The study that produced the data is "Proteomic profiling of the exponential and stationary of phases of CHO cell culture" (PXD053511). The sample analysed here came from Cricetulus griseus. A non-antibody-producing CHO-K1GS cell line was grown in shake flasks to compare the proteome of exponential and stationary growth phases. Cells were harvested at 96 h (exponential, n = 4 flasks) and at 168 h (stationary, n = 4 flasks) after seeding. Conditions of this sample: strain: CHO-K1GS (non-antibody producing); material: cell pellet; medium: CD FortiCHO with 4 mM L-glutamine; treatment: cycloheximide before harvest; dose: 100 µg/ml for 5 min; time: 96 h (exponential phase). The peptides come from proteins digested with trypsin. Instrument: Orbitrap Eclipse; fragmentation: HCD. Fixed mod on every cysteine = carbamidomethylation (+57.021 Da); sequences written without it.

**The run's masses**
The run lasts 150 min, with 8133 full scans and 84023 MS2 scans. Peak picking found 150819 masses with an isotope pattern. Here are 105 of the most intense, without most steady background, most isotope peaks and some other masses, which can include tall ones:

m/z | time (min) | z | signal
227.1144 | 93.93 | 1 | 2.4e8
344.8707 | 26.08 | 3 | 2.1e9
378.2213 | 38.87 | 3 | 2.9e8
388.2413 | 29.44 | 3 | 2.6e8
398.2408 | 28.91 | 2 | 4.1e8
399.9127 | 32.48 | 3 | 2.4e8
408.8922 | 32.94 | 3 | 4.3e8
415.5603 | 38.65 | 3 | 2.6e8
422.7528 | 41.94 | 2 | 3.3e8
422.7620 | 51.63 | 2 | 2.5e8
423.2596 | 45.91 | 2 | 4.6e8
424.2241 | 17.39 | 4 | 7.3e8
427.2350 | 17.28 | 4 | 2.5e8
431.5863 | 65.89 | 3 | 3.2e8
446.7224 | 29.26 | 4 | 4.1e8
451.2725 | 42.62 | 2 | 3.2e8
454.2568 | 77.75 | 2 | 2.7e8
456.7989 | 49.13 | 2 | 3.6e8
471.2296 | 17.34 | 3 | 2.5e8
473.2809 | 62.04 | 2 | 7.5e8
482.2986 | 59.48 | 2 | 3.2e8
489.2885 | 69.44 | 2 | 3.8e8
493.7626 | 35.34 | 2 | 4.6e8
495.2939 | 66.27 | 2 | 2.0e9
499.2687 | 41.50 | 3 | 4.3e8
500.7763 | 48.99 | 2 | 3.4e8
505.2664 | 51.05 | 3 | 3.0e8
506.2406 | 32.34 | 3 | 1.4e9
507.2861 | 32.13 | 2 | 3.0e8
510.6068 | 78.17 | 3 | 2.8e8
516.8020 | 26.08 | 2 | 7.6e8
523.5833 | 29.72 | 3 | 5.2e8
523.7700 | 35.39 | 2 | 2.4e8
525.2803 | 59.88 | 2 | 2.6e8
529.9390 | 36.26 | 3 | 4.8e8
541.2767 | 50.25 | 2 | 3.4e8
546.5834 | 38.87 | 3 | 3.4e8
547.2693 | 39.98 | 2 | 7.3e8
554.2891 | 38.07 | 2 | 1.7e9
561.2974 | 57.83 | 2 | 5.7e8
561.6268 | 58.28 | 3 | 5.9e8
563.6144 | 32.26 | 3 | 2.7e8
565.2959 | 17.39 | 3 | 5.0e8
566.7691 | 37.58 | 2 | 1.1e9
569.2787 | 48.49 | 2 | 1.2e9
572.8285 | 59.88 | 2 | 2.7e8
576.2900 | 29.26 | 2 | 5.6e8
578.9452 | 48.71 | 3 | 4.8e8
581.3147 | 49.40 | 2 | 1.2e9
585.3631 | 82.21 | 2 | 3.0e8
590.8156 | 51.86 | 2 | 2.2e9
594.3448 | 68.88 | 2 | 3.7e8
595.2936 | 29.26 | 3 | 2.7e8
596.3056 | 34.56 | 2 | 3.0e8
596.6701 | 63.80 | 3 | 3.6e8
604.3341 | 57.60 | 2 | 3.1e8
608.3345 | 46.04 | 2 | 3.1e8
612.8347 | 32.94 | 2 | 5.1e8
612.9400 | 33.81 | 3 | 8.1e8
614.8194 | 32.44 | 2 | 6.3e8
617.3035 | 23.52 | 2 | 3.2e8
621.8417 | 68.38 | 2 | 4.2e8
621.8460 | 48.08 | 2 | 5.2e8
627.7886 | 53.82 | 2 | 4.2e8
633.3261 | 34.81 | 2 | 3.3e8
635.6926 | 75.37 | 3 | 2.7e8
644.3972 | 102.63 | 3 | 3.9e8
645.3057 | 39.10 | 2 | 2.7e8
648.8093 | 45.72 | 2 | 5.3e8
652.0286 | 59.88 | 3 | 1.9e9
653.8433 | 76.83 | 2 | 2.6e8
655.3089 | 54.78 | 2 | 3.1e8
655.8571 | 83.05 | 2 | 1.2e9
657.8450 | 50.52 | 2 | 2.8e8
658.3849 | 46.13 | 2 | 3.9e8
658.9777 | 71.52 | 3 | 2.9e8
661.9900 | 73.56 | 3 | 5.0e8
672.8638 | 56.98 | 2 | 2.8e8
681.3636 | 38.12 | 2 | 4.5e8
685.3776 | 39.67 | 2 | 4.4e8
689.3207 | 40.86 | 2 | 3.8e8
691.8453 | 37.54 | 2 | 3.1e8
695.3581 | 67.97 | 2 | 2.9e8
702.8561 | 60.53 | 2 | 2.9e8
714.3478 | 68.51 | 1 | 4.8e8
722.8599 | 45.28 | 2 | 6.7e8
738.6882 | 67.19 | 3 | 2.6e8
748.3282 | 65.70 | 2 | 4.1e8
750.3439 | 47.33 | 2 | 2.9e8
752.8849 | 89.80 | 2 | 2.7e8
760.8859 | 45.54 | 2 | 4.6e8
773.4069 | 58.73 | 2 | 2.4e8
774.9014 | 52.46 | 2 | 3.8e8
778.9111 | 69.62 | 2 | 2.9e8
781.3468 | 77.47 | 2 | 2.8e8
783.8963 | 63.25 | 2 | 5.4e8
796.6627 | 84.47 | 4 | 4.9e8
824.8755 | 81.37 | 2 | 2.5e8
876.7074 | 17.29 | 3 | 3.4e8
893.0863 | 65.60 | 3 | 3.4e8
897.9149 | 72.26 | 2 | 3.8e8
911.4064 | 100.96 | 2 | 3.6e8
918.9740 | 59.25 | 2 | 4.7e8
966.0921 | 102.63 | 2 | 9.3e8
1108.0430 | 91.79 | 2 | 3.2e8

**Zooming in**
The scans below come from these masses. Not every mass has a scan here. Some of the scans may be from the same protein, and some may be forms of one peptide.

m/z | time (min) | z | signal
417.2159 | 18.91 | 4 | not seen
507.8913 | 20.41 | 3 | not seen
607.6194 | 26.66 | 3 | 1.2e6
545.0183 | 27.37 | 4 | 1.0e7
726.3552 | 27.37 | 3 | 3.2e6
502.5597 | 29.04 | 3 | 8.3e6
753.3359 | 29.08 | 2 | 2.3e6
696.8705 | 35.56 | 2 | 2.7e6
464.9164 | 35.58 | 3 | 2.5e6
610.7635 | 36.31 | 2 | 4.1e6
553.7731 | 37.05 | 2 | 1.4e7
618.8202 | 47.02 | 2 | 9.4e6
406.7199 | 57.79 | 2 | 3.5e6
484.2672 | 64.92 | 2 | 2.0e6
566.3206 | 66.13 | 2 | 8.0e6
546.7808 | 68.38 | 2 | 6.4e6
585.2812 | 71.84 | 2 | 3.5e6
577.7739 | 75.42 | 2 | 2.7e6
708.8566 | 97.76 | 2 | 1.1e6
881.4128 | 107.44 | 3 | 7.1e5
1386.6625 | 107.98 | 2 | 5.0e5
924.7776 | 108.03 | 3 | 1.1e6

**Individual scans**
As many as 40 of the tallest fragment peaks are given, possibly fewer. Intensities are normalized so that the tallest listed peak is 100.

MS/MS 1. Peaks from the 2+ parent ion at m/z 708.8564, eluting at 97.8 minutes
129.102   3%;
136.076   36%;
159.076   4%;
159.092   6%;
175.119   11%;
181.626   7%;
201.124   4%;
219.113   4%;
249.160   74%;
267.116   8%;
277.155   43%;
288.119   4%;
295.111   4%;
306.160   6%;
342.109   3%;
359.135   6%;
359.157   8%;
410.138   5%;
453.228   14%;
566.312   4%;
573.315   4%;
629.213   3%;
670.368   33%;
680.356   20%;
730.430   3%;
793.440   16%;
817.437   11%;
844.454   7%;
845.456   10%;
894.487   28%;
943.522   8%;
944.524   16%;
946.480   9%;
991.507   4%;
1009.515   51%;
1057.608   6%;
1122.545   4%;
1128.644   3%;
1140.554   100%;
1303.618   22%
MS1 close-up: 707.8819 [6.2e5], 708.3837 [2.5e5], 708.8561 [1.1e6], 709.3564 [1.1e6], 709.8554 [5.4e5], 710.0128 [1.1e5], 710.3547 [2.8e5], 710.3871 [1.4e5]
Best hit: IYMDTLNIFMR
Estimated probability: 99%
Source protein: Growth hormone-inducible transmembrane protein (Ghitm, G3HLR4)
Ions assigned:
136.076,Y immonium
175.119,y(1)
249.160,a(2)
267.116,internal YM-CO
277.155,b(2)
295.111,internal YM
306.160,y(2)
410.138,internal YMD
453.228,y(3)
566.312,y(4)
680.356,y(5)
793.440,y(6)
894.487,y(7)
946.480,b(8)-H2O
991.507,y(8)-H2O
1009.515,y(8)
1122.545,y(9)-H2O
1140.554,y(9)
1303.618,y(10)
Likely interfering peptide: WGDIEFPPPFGR, charge 2, m/z 709.35; its peaks: b(3) 359.135, y(5) 573.315, y(6) 670.368, y(7) 817.437

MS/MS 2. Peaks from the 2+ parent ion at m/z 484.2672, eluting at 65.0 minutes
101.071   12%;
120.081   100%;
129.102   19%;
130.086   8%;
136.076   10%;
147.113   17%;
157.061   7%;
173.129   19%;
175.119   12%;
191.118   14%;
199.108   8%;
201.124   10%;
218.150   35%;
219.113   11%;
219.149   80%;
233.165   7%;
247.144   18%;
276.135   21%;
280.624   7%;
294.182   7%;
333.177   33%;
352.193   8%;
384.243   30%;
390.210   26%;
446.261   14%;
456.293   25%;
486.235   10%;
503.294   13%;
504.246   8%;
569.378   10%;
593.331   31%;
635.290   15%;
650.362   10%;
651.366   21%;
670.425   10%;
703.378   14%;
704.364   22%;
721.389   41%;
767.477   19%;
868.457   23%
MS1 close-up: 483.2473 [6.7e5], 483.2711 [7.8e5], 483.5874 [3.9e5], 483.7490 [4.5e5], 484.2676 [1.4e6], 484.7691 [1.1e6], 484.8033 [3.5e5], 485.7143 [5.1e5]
Best hit: VFQPTFTK
Estimated probability: 85%
Source protein: Growth hormone-inducible transmembrane protein (Ghitm, G3HLR4)
Ions assigned:
101.071,Q immonium
120.081,F immonium
129.102,y(1)-H2O
130.086,y(1)-NH3
147.113,y(1)
199.108,internal PT
219.149,a(2)
247.144,b(2)
276.135,internal FQ
352.193,y(6)-H2O²⁺
593.331,y(5)
703.378,y(6)-H2O
704.364,y(6)-NH3
721.389,y(6)
868.457,y(7)

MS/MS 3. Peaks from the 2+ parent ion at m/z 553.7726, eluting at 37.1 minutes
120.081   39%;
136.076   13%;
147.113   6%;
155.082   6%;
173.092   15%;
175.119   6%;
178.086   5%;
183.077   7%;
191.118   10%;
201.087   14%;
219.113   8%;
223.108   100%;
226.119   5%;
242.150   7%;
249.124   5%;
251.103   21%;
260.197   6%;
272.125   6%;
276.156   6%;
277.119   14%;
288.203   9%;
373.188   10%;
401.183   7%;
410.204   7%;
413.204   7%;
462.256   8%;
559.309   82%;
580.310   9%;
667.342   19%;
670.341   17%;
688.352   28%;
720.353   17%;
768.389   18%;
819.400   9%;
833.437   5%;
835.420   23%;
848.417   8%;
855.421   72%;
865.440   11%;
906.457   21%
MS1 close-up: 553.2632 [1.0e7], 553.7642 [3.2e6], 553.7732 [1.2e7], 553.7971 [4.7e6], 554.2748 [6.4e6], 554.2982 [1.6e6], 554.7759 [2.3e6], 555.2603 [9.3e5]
Best hit: EAAFEPSVEK
Estimated probability: 99%
Source protein: Growth hormone-inducible transmembrane protein (Ghitm, G3HLR4)
Ions assigned:
120.081,F immonium
147.113,y(1)
173.092,a(2)
183.077,b(2)-H2O
191.118,internal AF-CO
201.087,b(2)
219.113,internal AF
249.124,internal FE-CO
272.125,b(3)
276.156,y(2)
277.119,internal FE
401.183,b(4)-H2O
413.204,internal EPSV
462.256,y(4)
559.309,y(5)
670.341,y(6)-H2O
688.352,y(6)
835.420,y(7)
906.457,y(8)
Likely interfering peptide: SYSTSYELR, charge 2, m/z 553.26; its peaks: y(1) 175.119, b(2) 251.103, y(2) 288.203, y(4) 580.310, y(5) 667.342, y(6) 768.389, y(7) 855.421

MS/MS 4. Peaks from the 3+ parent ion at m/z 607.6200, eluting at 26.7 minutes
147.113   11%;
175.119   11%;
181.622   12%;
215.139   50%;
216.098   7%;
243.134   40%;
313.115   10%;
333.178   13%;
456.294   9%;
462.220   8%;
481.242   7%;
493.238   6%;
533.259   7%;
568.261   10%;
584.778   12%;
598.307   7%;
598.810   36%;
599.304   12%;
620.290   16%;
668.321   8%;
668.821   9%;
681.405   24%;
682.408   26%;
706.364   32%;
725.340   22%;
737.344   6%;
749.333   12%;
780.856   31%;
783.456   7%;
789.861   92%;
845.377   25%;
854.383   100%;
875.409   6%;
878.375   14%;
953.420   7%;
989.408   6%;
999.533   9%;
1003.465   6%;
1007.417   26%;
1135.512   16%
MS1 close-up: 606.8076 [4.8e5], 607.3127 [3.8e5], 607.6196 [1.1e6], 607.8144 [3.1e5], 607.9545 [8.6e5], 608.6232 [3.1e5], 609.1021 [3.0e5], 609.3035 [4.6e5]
Best hit: IEENSLKEEESAEGEK
Estimated probability: 99%
Source protein: Chromodomain-helicase-DNA-binding protein 4 (Chd4, A0A9J7GE95)
Ions assigned:
147.113,y(1)
215.139,a(2)
243.134,b(2)
333.178,y(3)
462.220,y(4)
533.259,y(5)
568.261,y(10)²⁺
620.290,y(6)
668.321,y(12)²⁺
668.821,y(12)²⁺ iso1
725.340,y(13)²⁺
749.333,y(7)
780.856,y(14)-H2O²⁺
789.861,y(14)²⁺
845.377,y(15)-H2O²⁺
854.383,y(15)²⁺
878.375,y(8)
989.408,y(9)-H2O
1007.417,y(9)
1135.512,y(10)

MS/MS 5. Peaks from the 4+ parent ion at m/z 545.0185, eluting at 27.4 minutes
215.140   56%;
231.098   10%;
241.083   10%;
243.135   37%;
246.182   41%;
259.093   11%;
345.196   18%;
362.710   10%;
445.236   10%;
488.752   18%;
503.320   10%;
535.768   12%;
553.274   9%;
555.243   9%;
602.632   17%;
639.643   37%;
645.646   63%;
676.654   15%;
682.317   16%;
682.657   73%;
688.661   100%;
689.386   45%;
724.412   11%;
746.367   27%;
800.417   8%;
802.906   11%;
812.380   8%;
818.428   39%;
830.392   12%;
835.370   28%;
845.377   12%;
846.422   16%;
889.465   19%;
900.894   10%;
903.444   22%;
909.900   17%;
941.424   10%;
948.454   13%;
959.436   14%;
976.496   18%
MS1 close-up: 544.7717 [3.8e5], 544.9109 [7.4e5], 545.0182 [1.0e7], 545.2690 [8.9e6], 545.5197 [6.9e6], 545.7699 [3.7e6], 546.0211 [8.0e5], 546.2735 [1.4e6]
Relative to scan 4, this peptide measures about 356.21 Da heavier. Recurring here: that scan's b(2). Moved by the same mass: scan 4's y(1) to 503.320 (y(4) here), y(3) to 689.386 (y(6) here), y(4) to 818.428 (y(7) here), y(5) to 889.465 (y(8) here), y(6) to 976.496 (y(9) here).
Best hit: IEENSLKEEESAEGEKEVK
Estimated probability: 99%
Source protein: Chromodomain-helicase-DNA-binding protein 4 (Chd4, A0A9J7GE95)
Ions assigned:
215.140,a(2)
231.098,internal EE-CO
241.083,internal EE-H2O
243.135,b(2)
246.182,y(2)
259.093,internal EE
345.196,y(6)²⁺
445.236,y(8)²⁺
488.752,y(9)²⁺
503.320,y(4)
553.274,y(10)²⁺
555.243,b(5)-H2O
602.632,y(16)³⁺
645.646,y(17)³⁺
682.317,y(12)²⁺
688.661,y(18)³⁺
689.386,y(6)
746.367,y(13)²⁺
800.417,y(7)-H2O
802.906,y(14)²⁺
818.428,y(7)
846.422,y(15)²⁺
889.465,y(8)
903.444,y(16)²⁺
976.496,y(9)

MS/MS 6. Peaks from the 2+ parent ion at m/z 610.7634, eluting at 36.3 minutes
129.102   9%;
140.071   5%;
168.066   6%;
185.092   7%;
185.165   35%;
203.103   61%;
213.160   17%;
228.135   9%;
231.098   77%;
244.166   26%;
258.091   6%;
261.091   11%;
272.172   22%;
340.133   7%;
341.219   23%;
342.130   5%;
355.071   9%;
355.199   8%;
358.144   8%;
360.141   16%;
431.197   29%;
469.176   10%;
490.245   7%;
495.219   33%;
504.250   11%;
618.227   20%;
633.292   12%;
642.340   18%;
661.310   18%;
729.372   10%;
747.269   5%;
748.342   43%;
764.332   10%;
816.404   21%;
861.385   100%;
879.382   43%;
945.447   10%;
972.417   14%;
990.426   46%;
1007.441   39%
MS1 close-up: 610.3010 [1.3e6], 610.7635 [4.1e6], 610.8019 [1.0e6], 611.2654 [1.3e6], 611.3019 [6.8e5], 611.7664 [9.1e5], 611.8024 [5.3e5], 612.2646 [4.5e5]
Best hit: TEEPMEMEPK
Estimated probability: 99%
Source protein: Chromodomain-helicase-DNA-binding protein 4 (Chd4, A0A9J7GE95)
Ions assigned:
129.102,y(1)-H2O
203.103,a(2)
231.098,b(2)
244.166,y(2)
261.091,internal ME
340.133,internal EPM-H2O
342.130,b(3)-H2O
355.199,y(3)-H2O
358.144,internal EPM
360.141,b(3)
431.197,y(7)²⁺
504.250,y(4)
618.227,internal PMEME
633.292,y(5)
764.332,y(6)
861.385,y(7)
972.417,y(8)-H2O
990.426,y(8)
Likely interfering peptide: IVQMSGNSMPR, charge 2, m/z 610.30; its peaks: b(2) 213.160, y(2) 272.172, b(3) 341.219, y(4) 490.245, y(6) 661.310, y(7) 748.342, y(8) 879.382, y(9) 1007.441

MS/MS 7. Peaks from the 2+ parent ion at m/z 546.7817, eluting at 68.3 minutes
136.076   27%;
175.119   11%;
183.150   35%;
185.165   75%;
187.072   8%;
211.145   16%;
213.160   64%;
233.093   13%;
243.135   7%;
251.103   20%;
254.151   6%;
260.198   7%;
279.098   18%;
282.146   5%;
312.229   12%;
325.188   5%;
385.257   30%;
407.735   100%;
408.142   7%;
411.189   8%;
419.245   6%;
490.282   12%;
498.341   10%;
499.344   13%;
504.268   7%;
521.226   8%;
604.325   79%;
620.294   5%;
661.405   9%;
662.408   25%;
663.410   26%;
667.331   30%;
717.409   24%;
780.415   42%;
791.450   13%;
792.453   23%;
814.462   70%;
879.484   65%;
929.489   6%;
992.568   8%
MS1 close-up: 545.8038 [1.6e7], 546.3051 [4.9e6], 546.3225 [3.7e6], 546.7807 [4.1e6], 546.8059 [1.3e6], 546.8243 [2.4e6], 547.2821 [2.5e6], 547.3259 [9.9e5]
Best hit: YDPINAMLR
Estimated probability: 99%
Source protein: Growth hormone-inducible transmembrane protein (Ghitm, G3HLR4)
Ions assigned:
136.076,Y immonium
175.119,y(1)
251.103,a(2)
279.098,b(2)
325.188,internal PIN
407.735,y(7)²⁺
419.245,y(3)
490.282,y(4)
604.325,y(5)
717.409,y(6)
814.462,y(7)
929.489,y(8)

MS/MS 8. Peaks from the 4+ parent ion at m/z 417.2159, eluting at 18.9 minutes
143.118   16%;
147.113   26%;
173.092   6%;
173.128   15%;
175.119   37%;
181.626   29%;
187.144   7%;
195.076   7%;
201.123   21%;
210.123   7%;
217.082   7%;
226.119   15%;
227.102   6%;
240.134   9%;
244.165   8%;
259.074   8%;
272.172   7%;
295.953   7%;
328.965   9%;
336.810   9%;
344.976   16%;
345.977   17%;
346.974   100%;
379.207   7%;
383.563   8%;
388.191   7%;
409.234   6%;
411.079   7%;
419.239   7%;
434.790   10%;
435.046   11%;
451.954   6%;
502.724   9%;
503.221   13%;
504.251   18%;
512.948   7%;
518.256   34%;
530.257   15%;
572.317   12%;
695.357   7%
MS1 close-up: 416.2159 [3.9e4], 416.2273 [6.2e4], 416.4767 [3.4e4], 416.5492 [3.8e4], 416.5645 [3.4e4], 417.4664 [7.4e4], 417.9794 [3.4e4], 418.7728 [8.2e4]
Best hit: no confident match

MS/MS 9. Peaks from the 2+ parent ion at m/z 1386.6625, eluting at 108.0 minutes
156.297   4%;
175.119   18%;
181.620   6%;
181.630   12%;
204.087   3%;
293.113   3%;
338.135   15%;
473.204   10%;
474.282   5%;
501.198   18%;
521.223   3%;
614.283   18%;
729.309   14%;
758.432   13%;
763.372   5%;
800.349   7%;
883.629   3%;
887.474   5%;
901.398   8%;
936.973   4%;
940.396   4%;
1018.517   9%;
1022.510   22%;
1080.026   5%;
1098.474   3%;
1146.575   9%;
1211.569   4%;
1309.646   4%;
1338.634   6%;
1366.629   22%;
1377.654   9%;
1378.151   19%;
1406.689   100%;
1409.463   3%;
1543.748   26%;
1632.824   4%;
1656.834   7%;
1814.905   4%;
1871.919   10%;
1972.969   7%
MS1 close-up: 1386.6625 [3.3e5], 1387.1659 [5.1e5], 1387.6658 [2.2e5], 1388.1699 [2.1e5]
Best hit: [Gln->pyro-Glu]-QPEYLDATGGTLHPYQMEGLNWLR
Estimated probability: 99%
Source protein: Chromodomain-helicase-DNA-binding protein 4 (Chd4, A0A9J7GE95)
Ions assigned:
175.119,y(1)
293.113,internal EY
338.135,b(3)
473.204,a(4)
474.282,y(3)
501.198,b(4)
521.223,internal EYLD
614.283,b(5)
729.309,b(6)
758.432,y(6)
763.372,y(12)-H2O²⁺
800.349,b(7)
887.474,y(7)
901.398,b(8)
1018.517,y(8)
1022.510,y(18)²⁺
1080.026,y(19)²⁺
1098.474,b(11)-H2O
1146.575,y(9)
1211.569,b(12)-H2O
1309.646,y(10)
1338.634,a(13)
1366.629,b(13)
1377.654,parent-H2O²⁺
1378.151,parent-NH3²⁺
1406.689,y(11)
1543.748,y(12)
1656.834,y(13)
1814.905,y(15)
1871.919,y(16)
1972.969,y(17)

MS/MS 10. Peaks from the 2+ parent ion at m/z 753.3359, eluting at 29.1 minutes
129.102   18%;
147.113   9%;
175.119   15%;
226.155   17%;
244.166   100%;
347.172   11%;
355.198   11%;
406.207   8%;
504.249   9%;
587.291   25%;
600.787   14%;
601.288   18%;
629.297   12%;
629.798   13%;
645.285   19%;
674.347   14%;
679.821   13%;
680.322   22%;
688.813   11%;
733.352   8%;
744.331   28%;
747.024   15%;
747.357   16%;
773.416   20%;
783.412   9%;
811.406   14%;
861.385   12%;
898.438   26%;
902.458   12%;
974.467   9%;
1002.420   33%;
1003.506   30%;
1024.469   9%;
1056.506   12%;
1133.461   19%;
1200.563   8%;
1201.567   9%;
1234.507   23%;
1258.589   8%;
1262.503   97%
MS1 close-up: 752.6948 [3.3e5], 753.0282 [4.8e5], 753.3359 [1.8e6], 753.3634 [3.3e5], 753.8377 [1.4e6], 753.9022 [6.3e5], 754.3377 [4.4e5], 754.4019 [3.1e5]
Against scan 6, this peptide measures about 285.14 Da heavier. Shared peaks include that scan's y(2), y(4) and y(7). Shifted by that mass: that scan's b(3) to 645.285 (b(5) here).
Best hit: ERTEEPMEMEPK
Estimated probability: 99%
Source protein: Chromodomain-helicase-DNA-binding protein 4 (Chd4, A0A9J7GE95)
Ions assigned:
129.102,y(1)-H2O
147.113,y(1)
226.155,y(2)-H2O
244.166,y(2)
355.198,y(3)-H2O
504.249,y(4)
645.285,b(5)
688.813,y(11)²⁺
744.331,parent-H2O²⁺
861.385,y(7)
1002.420,b(8)
1133.461,b(9)
1234.507,a(10)
1262.503,b(10)
Likely interfering peptide: RQTSGGPVDTGPEYHQELER, charge 3, m/z 752.69; its peaks: y(1) 175.119, b(6) 587.291, y(5) 674.347, b(8) 783.412, y(6) 811.406, b(9) 898.438, y(7) 974.467, b(11) 1056.506, y(9) 1200.563

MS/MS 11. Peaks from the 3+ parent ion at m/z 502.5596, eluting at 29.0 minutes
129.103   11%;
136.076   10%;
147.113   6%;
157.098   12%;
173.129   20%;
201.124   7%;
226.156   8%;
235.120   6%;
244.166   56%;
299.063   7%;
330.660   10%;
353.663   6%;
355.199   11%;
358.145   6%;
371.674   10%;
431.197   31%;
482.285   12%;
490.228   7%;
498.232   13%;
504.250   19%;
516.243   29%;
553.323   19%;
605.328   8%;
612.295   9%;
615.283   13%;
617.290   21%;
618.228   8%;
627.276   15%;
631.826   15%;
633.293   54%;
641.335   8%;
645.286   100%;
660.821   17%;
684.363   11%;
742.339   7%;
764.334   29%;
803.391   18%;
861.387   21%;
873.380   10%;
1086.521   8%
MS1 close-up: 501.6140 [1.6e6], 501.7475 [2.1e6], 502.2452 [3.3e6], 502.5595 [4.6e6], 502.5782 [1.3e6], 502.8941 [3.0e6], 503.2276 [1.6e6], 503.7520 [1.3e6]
Same neutral mass as scan 10, in a different charge state and at about the same time. The peaks in common include that scan's b(5), y(1), y(2), y(4) and y(7).
Best hit: ERTEEPMEMEPK
Estimated probability: 99%
Source protein: Chromodomain-helicase-DNA-binding protein 4 (Chd4, A0A9J7GE95)
Ions assigned:
129.103,y(1)-H2O
147.113,y(1)
226.156,y(2)-H2O
244.166,y(2)
355.199,y(3)-H2O
358.145,internal EPM
371.674,b(6)²⁺
431.197,y(7)²⁺
498.232,b(4)-H2O
504.250,y(4)
516.243,b(4)
615.283,y(5)-H2O
617.290,a(5)
618.228,internal PMEME
627.276,b(5)-H2O
633.293,y(5)
645.286,b(5)
742.339,b(6)
764.334,y(6)
861.387,y(7)
873.380,b(7)
Likely interfering peptide: SPPHCELMAGHLR, charge 3, m/z 502.24; its peaks: y(4) 482.285, y(5) 553.323, y(6) 684.363, y(9) 1086.521

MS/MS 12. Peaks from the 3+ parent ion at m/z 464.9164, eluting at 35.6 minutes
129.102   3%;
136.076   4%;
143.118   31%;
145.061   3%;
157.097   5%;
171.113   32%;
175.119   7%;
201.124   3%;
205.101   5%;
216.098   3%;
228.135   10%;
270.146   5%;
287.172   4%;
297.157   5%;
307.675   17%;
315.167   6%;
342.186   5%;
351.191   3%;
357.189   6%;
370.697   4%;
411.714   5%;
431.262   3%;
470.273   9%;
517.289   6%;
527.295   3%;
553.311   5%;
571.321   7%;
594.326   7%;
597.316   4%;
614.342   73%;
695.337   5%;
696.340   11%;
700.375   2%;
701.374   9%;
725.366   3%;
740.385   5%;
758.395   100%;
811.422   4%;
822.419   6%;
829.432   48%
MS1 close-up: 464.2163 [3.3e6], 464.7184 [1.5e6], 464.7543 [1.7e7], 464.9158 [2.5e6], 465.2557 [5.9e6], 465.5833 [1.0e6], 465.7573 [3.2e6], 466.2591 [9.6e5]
Best hit: RAEITPMYGVQK
Estimated probability: 90%
Source protein: Growth hormone-inducible transmembrane protein (Ghitm, G3HLR4)
Ions assigned:
129.102,y(1)-H2O
136.076,Y immonium
357.189,b(3)
411.714,y(7)²⁺
431.262,y(4)
470.273,b(4)
553.311,b(5)-H2O
571.321,b(5)
594.326,y(5)
725.366,y(6)
822.419,y(7)
Likely interfering peptide: VAGSPGWVR, charge 2, m/z 464.75; its peaks: b(2) 171.113, y(1) 175.119, b(3) 228.135, b(4) 315.167, y(4) 517.289, y(5) 614.342, y(6) 701.374, y(7) 758.395, y(8) 829.432

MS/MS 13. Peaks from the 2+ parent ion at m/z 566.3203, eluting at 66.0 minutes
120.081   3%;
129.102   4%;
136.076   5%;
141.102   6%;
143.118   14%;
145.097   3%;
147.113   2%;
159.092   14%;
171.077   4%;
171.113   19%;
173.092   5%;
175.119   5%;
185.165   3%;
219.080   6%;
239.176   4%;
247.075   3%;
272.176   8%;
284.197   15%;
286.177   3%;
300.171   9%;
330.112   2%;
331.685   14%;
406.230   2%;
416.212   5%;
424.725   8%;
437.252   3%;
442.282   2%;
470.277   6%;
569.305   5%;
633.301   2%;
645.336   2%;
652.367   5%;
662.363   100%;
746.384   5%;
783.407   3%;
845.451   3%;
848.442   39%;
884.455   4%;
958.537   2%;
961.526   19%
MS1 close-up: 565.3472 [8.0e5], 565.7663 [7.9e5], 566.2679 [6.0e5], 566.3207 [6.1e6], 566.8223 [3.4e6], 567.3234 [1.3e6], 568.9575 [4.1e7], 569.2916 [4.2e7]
Best hit: AVIWPQYVR
Estimated probability: 99%
Source protein: Growth hormone-inducible transmembrane protein (Ghitm, G3HLR4)
Ions assigned:
136.076,Y immonium
143.118,a(2)
159.092,W immonium
171.113,b(2)
175.119,y(1)
272.176,internal IW-CO
284.197,b(3)
300.171,internal IW
331.685,y(5)²⁺
416.212,y(6)-NH3²⁺
424.725,y(6)²⁺
437.252,y(3)
442.282,a(4)
470.277,b(4)
645.336,y(5)-NH3
662.363,y(5)
848.442,y(6)
961.526,y(7)
Likely interfering peptide: DMTMFVTASK, charge 2, m/z 565.77; its peaks: y(1) 147.113, b(2) 247.075, y(4) 406.230, y(6) 652.367, y(7) 783.407, y(8) 884.455

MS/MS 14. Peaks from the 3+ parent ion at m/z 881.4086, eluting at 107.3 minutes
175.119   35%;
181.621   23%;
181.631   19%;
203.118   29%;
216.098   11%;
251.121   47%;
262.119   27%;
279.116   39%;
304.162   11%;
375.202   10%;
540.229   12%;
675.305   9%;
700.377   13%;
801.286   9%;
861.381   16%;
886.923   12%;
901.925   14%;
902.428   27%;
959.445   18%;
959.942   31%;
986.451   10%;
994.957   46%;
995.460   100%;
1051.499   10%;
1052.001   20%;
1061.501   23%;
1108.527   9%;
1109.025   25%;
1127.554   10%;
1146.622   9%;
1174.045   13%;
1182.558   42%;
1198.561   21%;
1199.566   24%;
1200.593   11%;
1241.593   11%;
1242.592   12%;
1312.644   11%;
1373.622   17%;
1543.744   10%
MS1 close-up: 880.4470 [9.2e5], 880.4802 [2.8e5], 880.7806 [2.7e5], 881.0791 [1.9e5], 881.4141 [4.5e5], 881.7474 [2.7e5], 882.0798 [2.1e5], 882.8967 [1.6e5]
Best hit: unknown

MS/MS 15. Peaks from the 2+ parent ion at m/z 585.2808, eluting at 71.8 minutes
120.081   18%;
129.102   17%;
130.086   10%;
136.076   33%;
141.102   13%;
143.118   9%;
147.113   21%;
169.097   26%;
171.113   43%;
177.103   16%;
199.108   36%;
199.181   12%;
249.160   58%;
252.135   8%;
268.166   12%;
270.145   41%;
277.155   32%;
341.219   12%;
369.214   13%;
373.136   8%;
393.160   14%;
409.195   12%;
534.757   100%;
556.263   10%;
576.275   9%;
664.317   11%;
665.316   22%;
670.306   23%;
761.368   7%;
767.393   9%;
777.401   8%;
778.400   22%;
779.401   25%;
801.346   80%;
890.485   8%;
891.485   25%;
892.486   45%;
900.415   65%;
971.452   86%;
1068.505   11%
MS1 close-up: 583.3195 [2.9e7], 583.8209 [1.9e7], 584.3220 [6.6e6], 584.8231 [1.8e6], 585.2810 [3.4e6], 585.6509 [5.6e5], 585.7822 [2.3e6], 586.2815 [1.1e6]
Best hit: TPAVMNFMMK
Estimated probability: 99%
Source protein: Growth hormone-inducible transmembrane protein (Ghitm, G3HLR4)
Ions assigned:
120.081,F immonium
129.102,y(1)-H2O
130.086,y(1)-NH3
141.102,internal PA-CO
147.113,y(1)
169.097,internal PA
171.113,a(2)
199.108,b(2)
252.135,b(3)-H2O
268.166,internal PAV
270.145,b(3)
341.219,a(4)
369.214,b(4)
393.160,internal MNF
409.195,y(3)
534.757,y(9)²⁺
556.263,y(4)
576.275,parent-H2O²⁺
670.306,y(5)
761.368,b(7)
801.346,y(6)
900.415,y(7)
971.452,y(8)
1068.505,y(9)

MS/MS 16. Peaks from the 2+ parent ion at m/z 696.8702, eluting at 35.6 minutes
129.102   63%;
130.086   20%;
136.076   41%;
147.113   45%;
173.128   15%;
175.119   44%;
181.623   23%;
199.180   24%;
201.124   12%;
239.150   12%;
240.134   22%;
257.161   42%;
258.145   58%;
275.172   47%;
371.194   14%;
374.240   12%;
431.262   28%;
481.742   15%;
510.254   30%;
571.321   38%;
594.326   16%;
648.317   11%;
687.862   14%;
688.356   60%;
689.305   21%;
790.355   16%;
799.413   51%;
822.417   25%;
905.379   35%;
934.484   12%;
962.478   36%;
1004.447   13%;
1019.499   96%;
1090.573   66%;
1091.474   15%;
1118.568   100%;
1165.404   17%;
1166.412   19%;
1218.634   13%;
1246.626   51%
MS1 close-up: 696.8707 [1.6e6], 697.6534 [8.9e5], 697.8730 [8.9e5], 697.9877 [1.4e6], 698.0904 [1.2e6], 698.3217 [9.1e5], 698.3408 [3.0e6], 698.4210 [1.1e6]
Same neutral mass as scan 12, at another charge and at about the same time. Recurring here: scan 12's b(5), y(4), y(5) and y(7).
Best hit: RAEITPMYGVQK
Estimated probability: 99%
Source protein: Growth hormone-inducible transmembrane protein (Ghitm, G3HLR4)
Ions assigned:
129.102,y(1)-H2O
130.086,y(1)-NH3
136.076,Y immonium
147.113,y(1)
257.161,y(2)-H2O
258.145,y(2)-NH3
275.172,y(2)
374.240,y(3)
431.262,y(4)
481.742,b(8)²⁺
510.254,b(9)²⁺
571.321,b(5)
594.326,y(5)
687.862,parent-H2O²⁺
688.356,parent-NH3²⁺
799.413,b(7)
822.417,y(7)
934.484,a(8)
962.478,b(8)
1019.499,b(9)
1090.573,a(10)
1118.568,b(10)
1218.634,a(11)
1246.626,b(11)

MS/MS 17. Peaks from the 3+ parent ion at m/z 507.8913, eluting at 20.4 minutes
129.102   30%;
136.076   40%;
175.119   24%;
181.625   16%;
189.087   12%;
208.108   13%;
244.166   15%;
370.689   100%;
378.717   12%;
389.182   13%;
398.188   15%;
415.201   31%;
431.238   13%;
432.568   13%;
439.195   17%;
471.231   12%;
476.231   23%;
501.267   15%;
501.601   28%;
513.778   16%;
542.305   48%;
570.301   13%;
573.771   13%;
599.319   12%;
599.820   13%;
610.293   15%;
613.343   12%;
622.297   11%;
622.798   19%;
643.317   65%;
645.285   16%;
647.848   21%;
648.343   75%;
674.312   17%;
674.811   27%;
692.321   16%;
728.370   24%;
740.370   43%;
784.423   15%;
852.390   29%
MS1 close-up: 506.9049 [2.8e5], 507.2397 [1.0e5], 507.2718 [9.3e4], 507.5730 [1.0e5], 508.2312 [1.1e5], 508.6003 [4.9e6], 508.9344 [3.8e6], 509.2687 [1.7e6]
Best hit: ERTEEPM[Oxidation]EMEPK
Estimated probability: 35%
Other possibilities: ERTEEPMEM[Oxidation]EPK, 25%
The doubt is over which residue is modified.
Source protein: Chromodomain-helicase-DNA-binding protein 4 (Chd4, A0A9J7GE95), if the peptide is right
Ions assigned for the leading candidate:
129.102,y(1)-H2O
244.166,y(2)
439.195,y(7)²⁺
645.285,b(5)

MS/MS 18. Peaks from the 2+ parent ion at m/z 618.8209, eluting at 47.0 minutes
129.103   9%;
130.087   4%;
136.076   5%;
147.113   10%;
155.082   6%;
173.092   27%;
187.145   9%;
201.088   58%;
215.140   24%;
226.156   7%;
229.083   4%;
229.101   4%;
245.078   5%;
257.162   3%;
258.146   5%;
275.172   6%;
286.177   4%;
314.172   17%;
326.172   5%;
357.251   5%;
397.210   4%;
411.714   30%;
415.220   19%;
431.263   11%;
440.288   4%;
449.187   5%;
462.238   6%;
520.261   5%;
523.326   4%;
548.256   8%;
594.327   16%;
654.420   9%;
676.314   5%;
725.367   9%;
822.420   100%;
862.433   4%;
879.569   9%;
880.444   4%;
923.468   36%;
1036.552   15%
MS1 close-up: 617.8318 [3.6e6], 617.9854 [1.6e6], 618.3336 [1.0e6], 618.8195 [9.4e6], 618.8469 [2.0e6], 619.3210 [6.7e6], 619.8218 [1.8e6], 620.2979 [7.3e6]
Against scan 16, this peptide measures about 156.10 Da lighter. Recurring here: that scan's y(1), y(2), y(4), y(5) and y(7). Moved by the same mass: scan 16's b(5) to 415.220 (b(4) here).
Best hit: AEITPMYGVQK
Estimated probability: 99%
Source protein: Growth hormone-inducible transmembrane protein (Ghitm, G3HLR4)
Ions assigned:
129.103,y(1)-H2O
130.087,y(1)-NH3
136.076,Y immonium
147.113,y(1)
173.092,a(2)
187.145,internal IT-CO
201.088,b(2)
215.140,internal IT
229.101,internal PM
257.162,y(2)-H2O
258.146,y(2)-NH3
275.172,y(2)
286.177,a(3)
314.172,b(3)
397.210,b(4)-H2O
411.714,y(7)²⁺
415.220,b(4)
431.263,y(4)
449.187,internal PMYG
462.238,y(8)²⁺
548.256,internal PMYGV
594.327,y(5)
676.314,internal PMYGVQ
725.367,y(6)
822.420,y(7)
923.468,y(8)
1036.552,y(9)

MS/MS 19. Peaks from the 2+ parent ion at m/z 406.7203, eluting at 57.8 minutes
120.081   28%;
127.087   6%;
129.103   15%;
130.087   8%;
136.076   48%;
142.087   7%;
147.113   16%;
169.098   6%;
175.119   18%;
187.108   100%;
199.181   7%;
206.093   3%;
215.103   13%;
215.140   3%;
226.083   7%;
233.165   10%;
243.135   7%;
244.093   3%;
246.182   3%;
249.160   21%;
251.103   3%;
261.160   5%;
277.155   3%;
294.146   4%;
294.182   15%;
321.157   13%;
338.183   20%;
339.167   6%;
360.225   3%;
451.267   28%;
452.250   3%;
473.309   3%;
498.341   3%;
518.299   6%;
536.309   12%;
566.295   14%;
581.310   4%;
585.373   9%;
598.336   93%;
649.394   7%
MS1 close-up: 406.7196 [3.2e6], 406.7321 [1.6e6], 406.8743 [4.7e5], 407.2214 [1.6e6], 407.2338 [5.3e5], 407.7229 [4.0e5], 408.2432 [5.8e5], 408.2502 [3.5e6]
Best hit: FLYAGNK
Estimated probability: 80%
Source protein: WD repeat-containing protein 87 (LOC100762812, A0A9J7GMH8), if the peptide is right
Ions assigned:
120.081,F immonium
129.103,y(1)-H2O
130.087,y(1)-NH3
136.076,Y immonium
147.113,y(1)
233.165,a(2)
261.160,b(2)

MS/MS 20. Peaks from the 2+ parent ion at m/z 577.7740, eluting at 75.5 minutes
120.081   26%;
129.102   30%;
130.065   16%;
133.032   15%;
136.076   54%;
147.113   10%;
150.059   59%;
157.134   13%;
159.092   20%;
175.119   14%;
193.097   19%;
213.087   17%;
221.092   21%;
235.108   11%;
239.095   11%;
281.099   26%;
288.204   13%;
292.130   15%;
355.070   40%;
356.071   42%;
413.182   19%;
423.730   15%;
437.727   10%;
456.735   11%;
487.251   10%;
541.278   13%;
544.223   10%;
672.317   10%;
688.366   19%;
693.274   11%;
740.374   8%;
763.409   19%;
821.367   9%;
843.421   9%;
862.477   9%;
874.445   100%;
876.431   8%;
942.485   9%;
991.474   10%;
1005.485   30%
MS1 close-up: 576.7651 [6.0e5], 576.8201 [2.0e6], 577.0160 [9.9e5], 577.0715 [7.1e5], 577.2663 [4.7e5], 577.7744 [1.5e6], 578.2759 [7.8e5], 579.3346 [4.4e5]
Best hit: YGIKPEWMM
Estimated probability: 99%
Source protein: Chromodomain-helicase-DNA-binding protein 4 (Chd4, A0A9J7GE95)
Ions assigned:
136.076,Y immonium
150.059,y(1)
159.092,W immonium
193.097,a(2)
221.092,b(2)
281.099,y(2)
413.182,internal PEW
437.727,b(7)²⁺
541.278,internal KPEW
544.223,internal PEWM
688.366,b(6)
693.274,y(5)
821.367,y(6)
874.445,b(7)
991.474,y(8)
1005.485,b(8)

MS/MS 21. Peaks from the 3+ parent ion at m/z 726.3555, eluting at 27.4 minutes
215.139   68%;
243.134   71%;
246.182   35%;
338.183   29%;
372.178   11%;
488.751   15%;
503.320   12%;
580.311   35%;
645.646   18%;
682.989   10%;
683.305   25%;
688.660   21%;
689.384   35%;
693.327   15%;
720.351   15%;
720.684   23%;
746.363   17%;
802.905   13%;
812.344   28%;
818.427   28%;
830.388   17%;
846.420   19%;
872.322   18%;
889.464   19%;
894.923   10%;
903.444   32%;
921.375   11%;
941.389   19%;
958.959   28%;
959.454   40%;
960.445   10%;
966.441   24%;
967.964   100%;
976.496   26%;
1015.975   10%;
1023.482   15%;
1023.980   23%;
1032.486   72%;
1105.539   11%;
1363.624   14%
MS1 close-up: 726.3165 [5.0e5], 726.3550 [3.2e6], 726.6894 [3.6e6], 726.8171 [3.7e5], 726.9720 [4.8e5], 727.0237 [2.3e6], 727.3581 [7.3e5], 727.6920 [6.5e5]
Same neutral mass as scan 5, in a different charge state and at about the same time. Shared peaks include scan 5's y(9), y(9)²⁺, y(13)²⁺, y(14)²⁺, y(15)²⁺, y(16)²⁺, y(17)³⁺ and y(18)³⁺.
Best hit: IEENSLKEEESAEGEKEVK
Estimated probability: 99%
Source protein: Chromodomain-helicase-DNA-binding protein 4 (Chd4, A0A9J7GE95)
Ions assigned:
215.139,a(2)
243.134,b(2)
246.182,y(2)
372.178,b(3)
488.751,y(9)²⁺
503.320,y(4)
645.646,y(17)³⁺
688.660,y(18)³⁺
689.384,y(6)
720.351,parent-H2O³⁺
720.684,parent-NH3³⁺
746.363,y(13)²⁺
802.905,y(14)²⁺
818.427,y(7)
846.420,y(15)²⁺
889.464,y(8)
894.923,y(16)-NH3²⁺
903.444,y(16)²⁺
958.959,y(17)-H2O²⁺
959.454,y(17)-H2O²⁺ iso1
966.441,b(17)²⁺
967.964,y(17)²⁺
976.496,y(9)
1015.975,b(18)²⁺
1023.482,y(18)-H2O²⁺
1023.980,y(18)-NH3²⁺
1032.486,y(18)²⁺
1105.539,y(10)
1363.624,y(12)

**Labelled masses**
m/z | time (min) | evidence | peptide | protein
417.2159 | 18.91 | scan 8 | unassigned | -
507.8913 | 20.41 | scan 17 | ERTEEPM[Oxidation]EMEPK (only a guess) | Chd4, if the peptide is right
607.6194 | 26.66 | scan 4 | IEENSLKEEESAEGEK | Chd4
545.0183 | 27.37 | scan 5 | IEENSLKEEESAEGEKEVK | Chd4
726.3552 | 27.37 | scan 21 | IEENSLKEEESAEGEKEVK | Chd4
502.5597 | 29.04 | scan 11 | ERTEEPMEMEPK | Chd4
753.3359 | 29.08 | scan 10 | ERTEEPMEMEPK | Chd4
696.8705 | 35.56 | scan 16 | RAEITPMYGVQK | Ghitm
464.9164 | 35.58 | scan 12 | RAEITPMYGVQK | Ghitm
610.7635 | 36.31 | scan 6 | TEEPMEMEPK | Chd4
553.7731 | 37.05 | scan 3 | EAAFEPSVEK | Ghitm
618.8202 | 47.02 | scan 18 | AEITPMYGVQK | Ghitm
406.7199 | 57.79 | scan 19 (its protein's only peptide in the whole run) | FLYAGNK (uncertain) | WD repeat-containing protein 87 (A0A9J7GMH8), if the peptide is right (rests on one peptide)
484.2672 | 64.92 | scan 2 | VFQPTFTK | Ghitm
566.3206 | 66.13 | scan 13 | AVIWPQYVR | Ghitm
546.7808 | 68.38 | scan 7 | YDPINAMLR | Ghitm
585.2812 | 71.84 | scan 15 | TPAVMNFMMK | Ghitm
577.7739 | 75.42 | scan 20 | YGIKPEWMM | Chd4
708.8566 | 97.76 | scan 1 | IYMDTLNIFMR | Ghitm
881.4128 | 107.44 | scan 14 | unassigned | -
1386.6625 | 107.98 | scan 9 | [Gln->pyro-Glu]-QPEYLDATGGTLHPYQMEGLNWLR | Chd4
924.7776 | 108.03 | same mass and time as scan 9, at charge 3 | [Gln->pyro-Glu]-QPEYLDATGGTLHPYQMEGLNWLR | Chd4

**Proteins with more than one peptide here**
- Scans 1, 2, 3, 7, 12, 13, 15, 16 and 18: 8 peptides of Growth hormone-inducible transmembrane protein (Ghitm, G3HLR4). These scans cover residues 16-23, 64-73, 113-121, 148-157 and 301-332 of its 345 residues.
- Scans 4, 5, 6, 9, 10, 11, 20 and 21: 6 peptides of Chromodomain-helicase-DNA-binding protein 4 (Chd4, A0A9J7GE95). These scans cover residues 615-623, 715-738, 1594-1612 and 1667-1678 of its 1954 residues. Scan 17 may belong here too.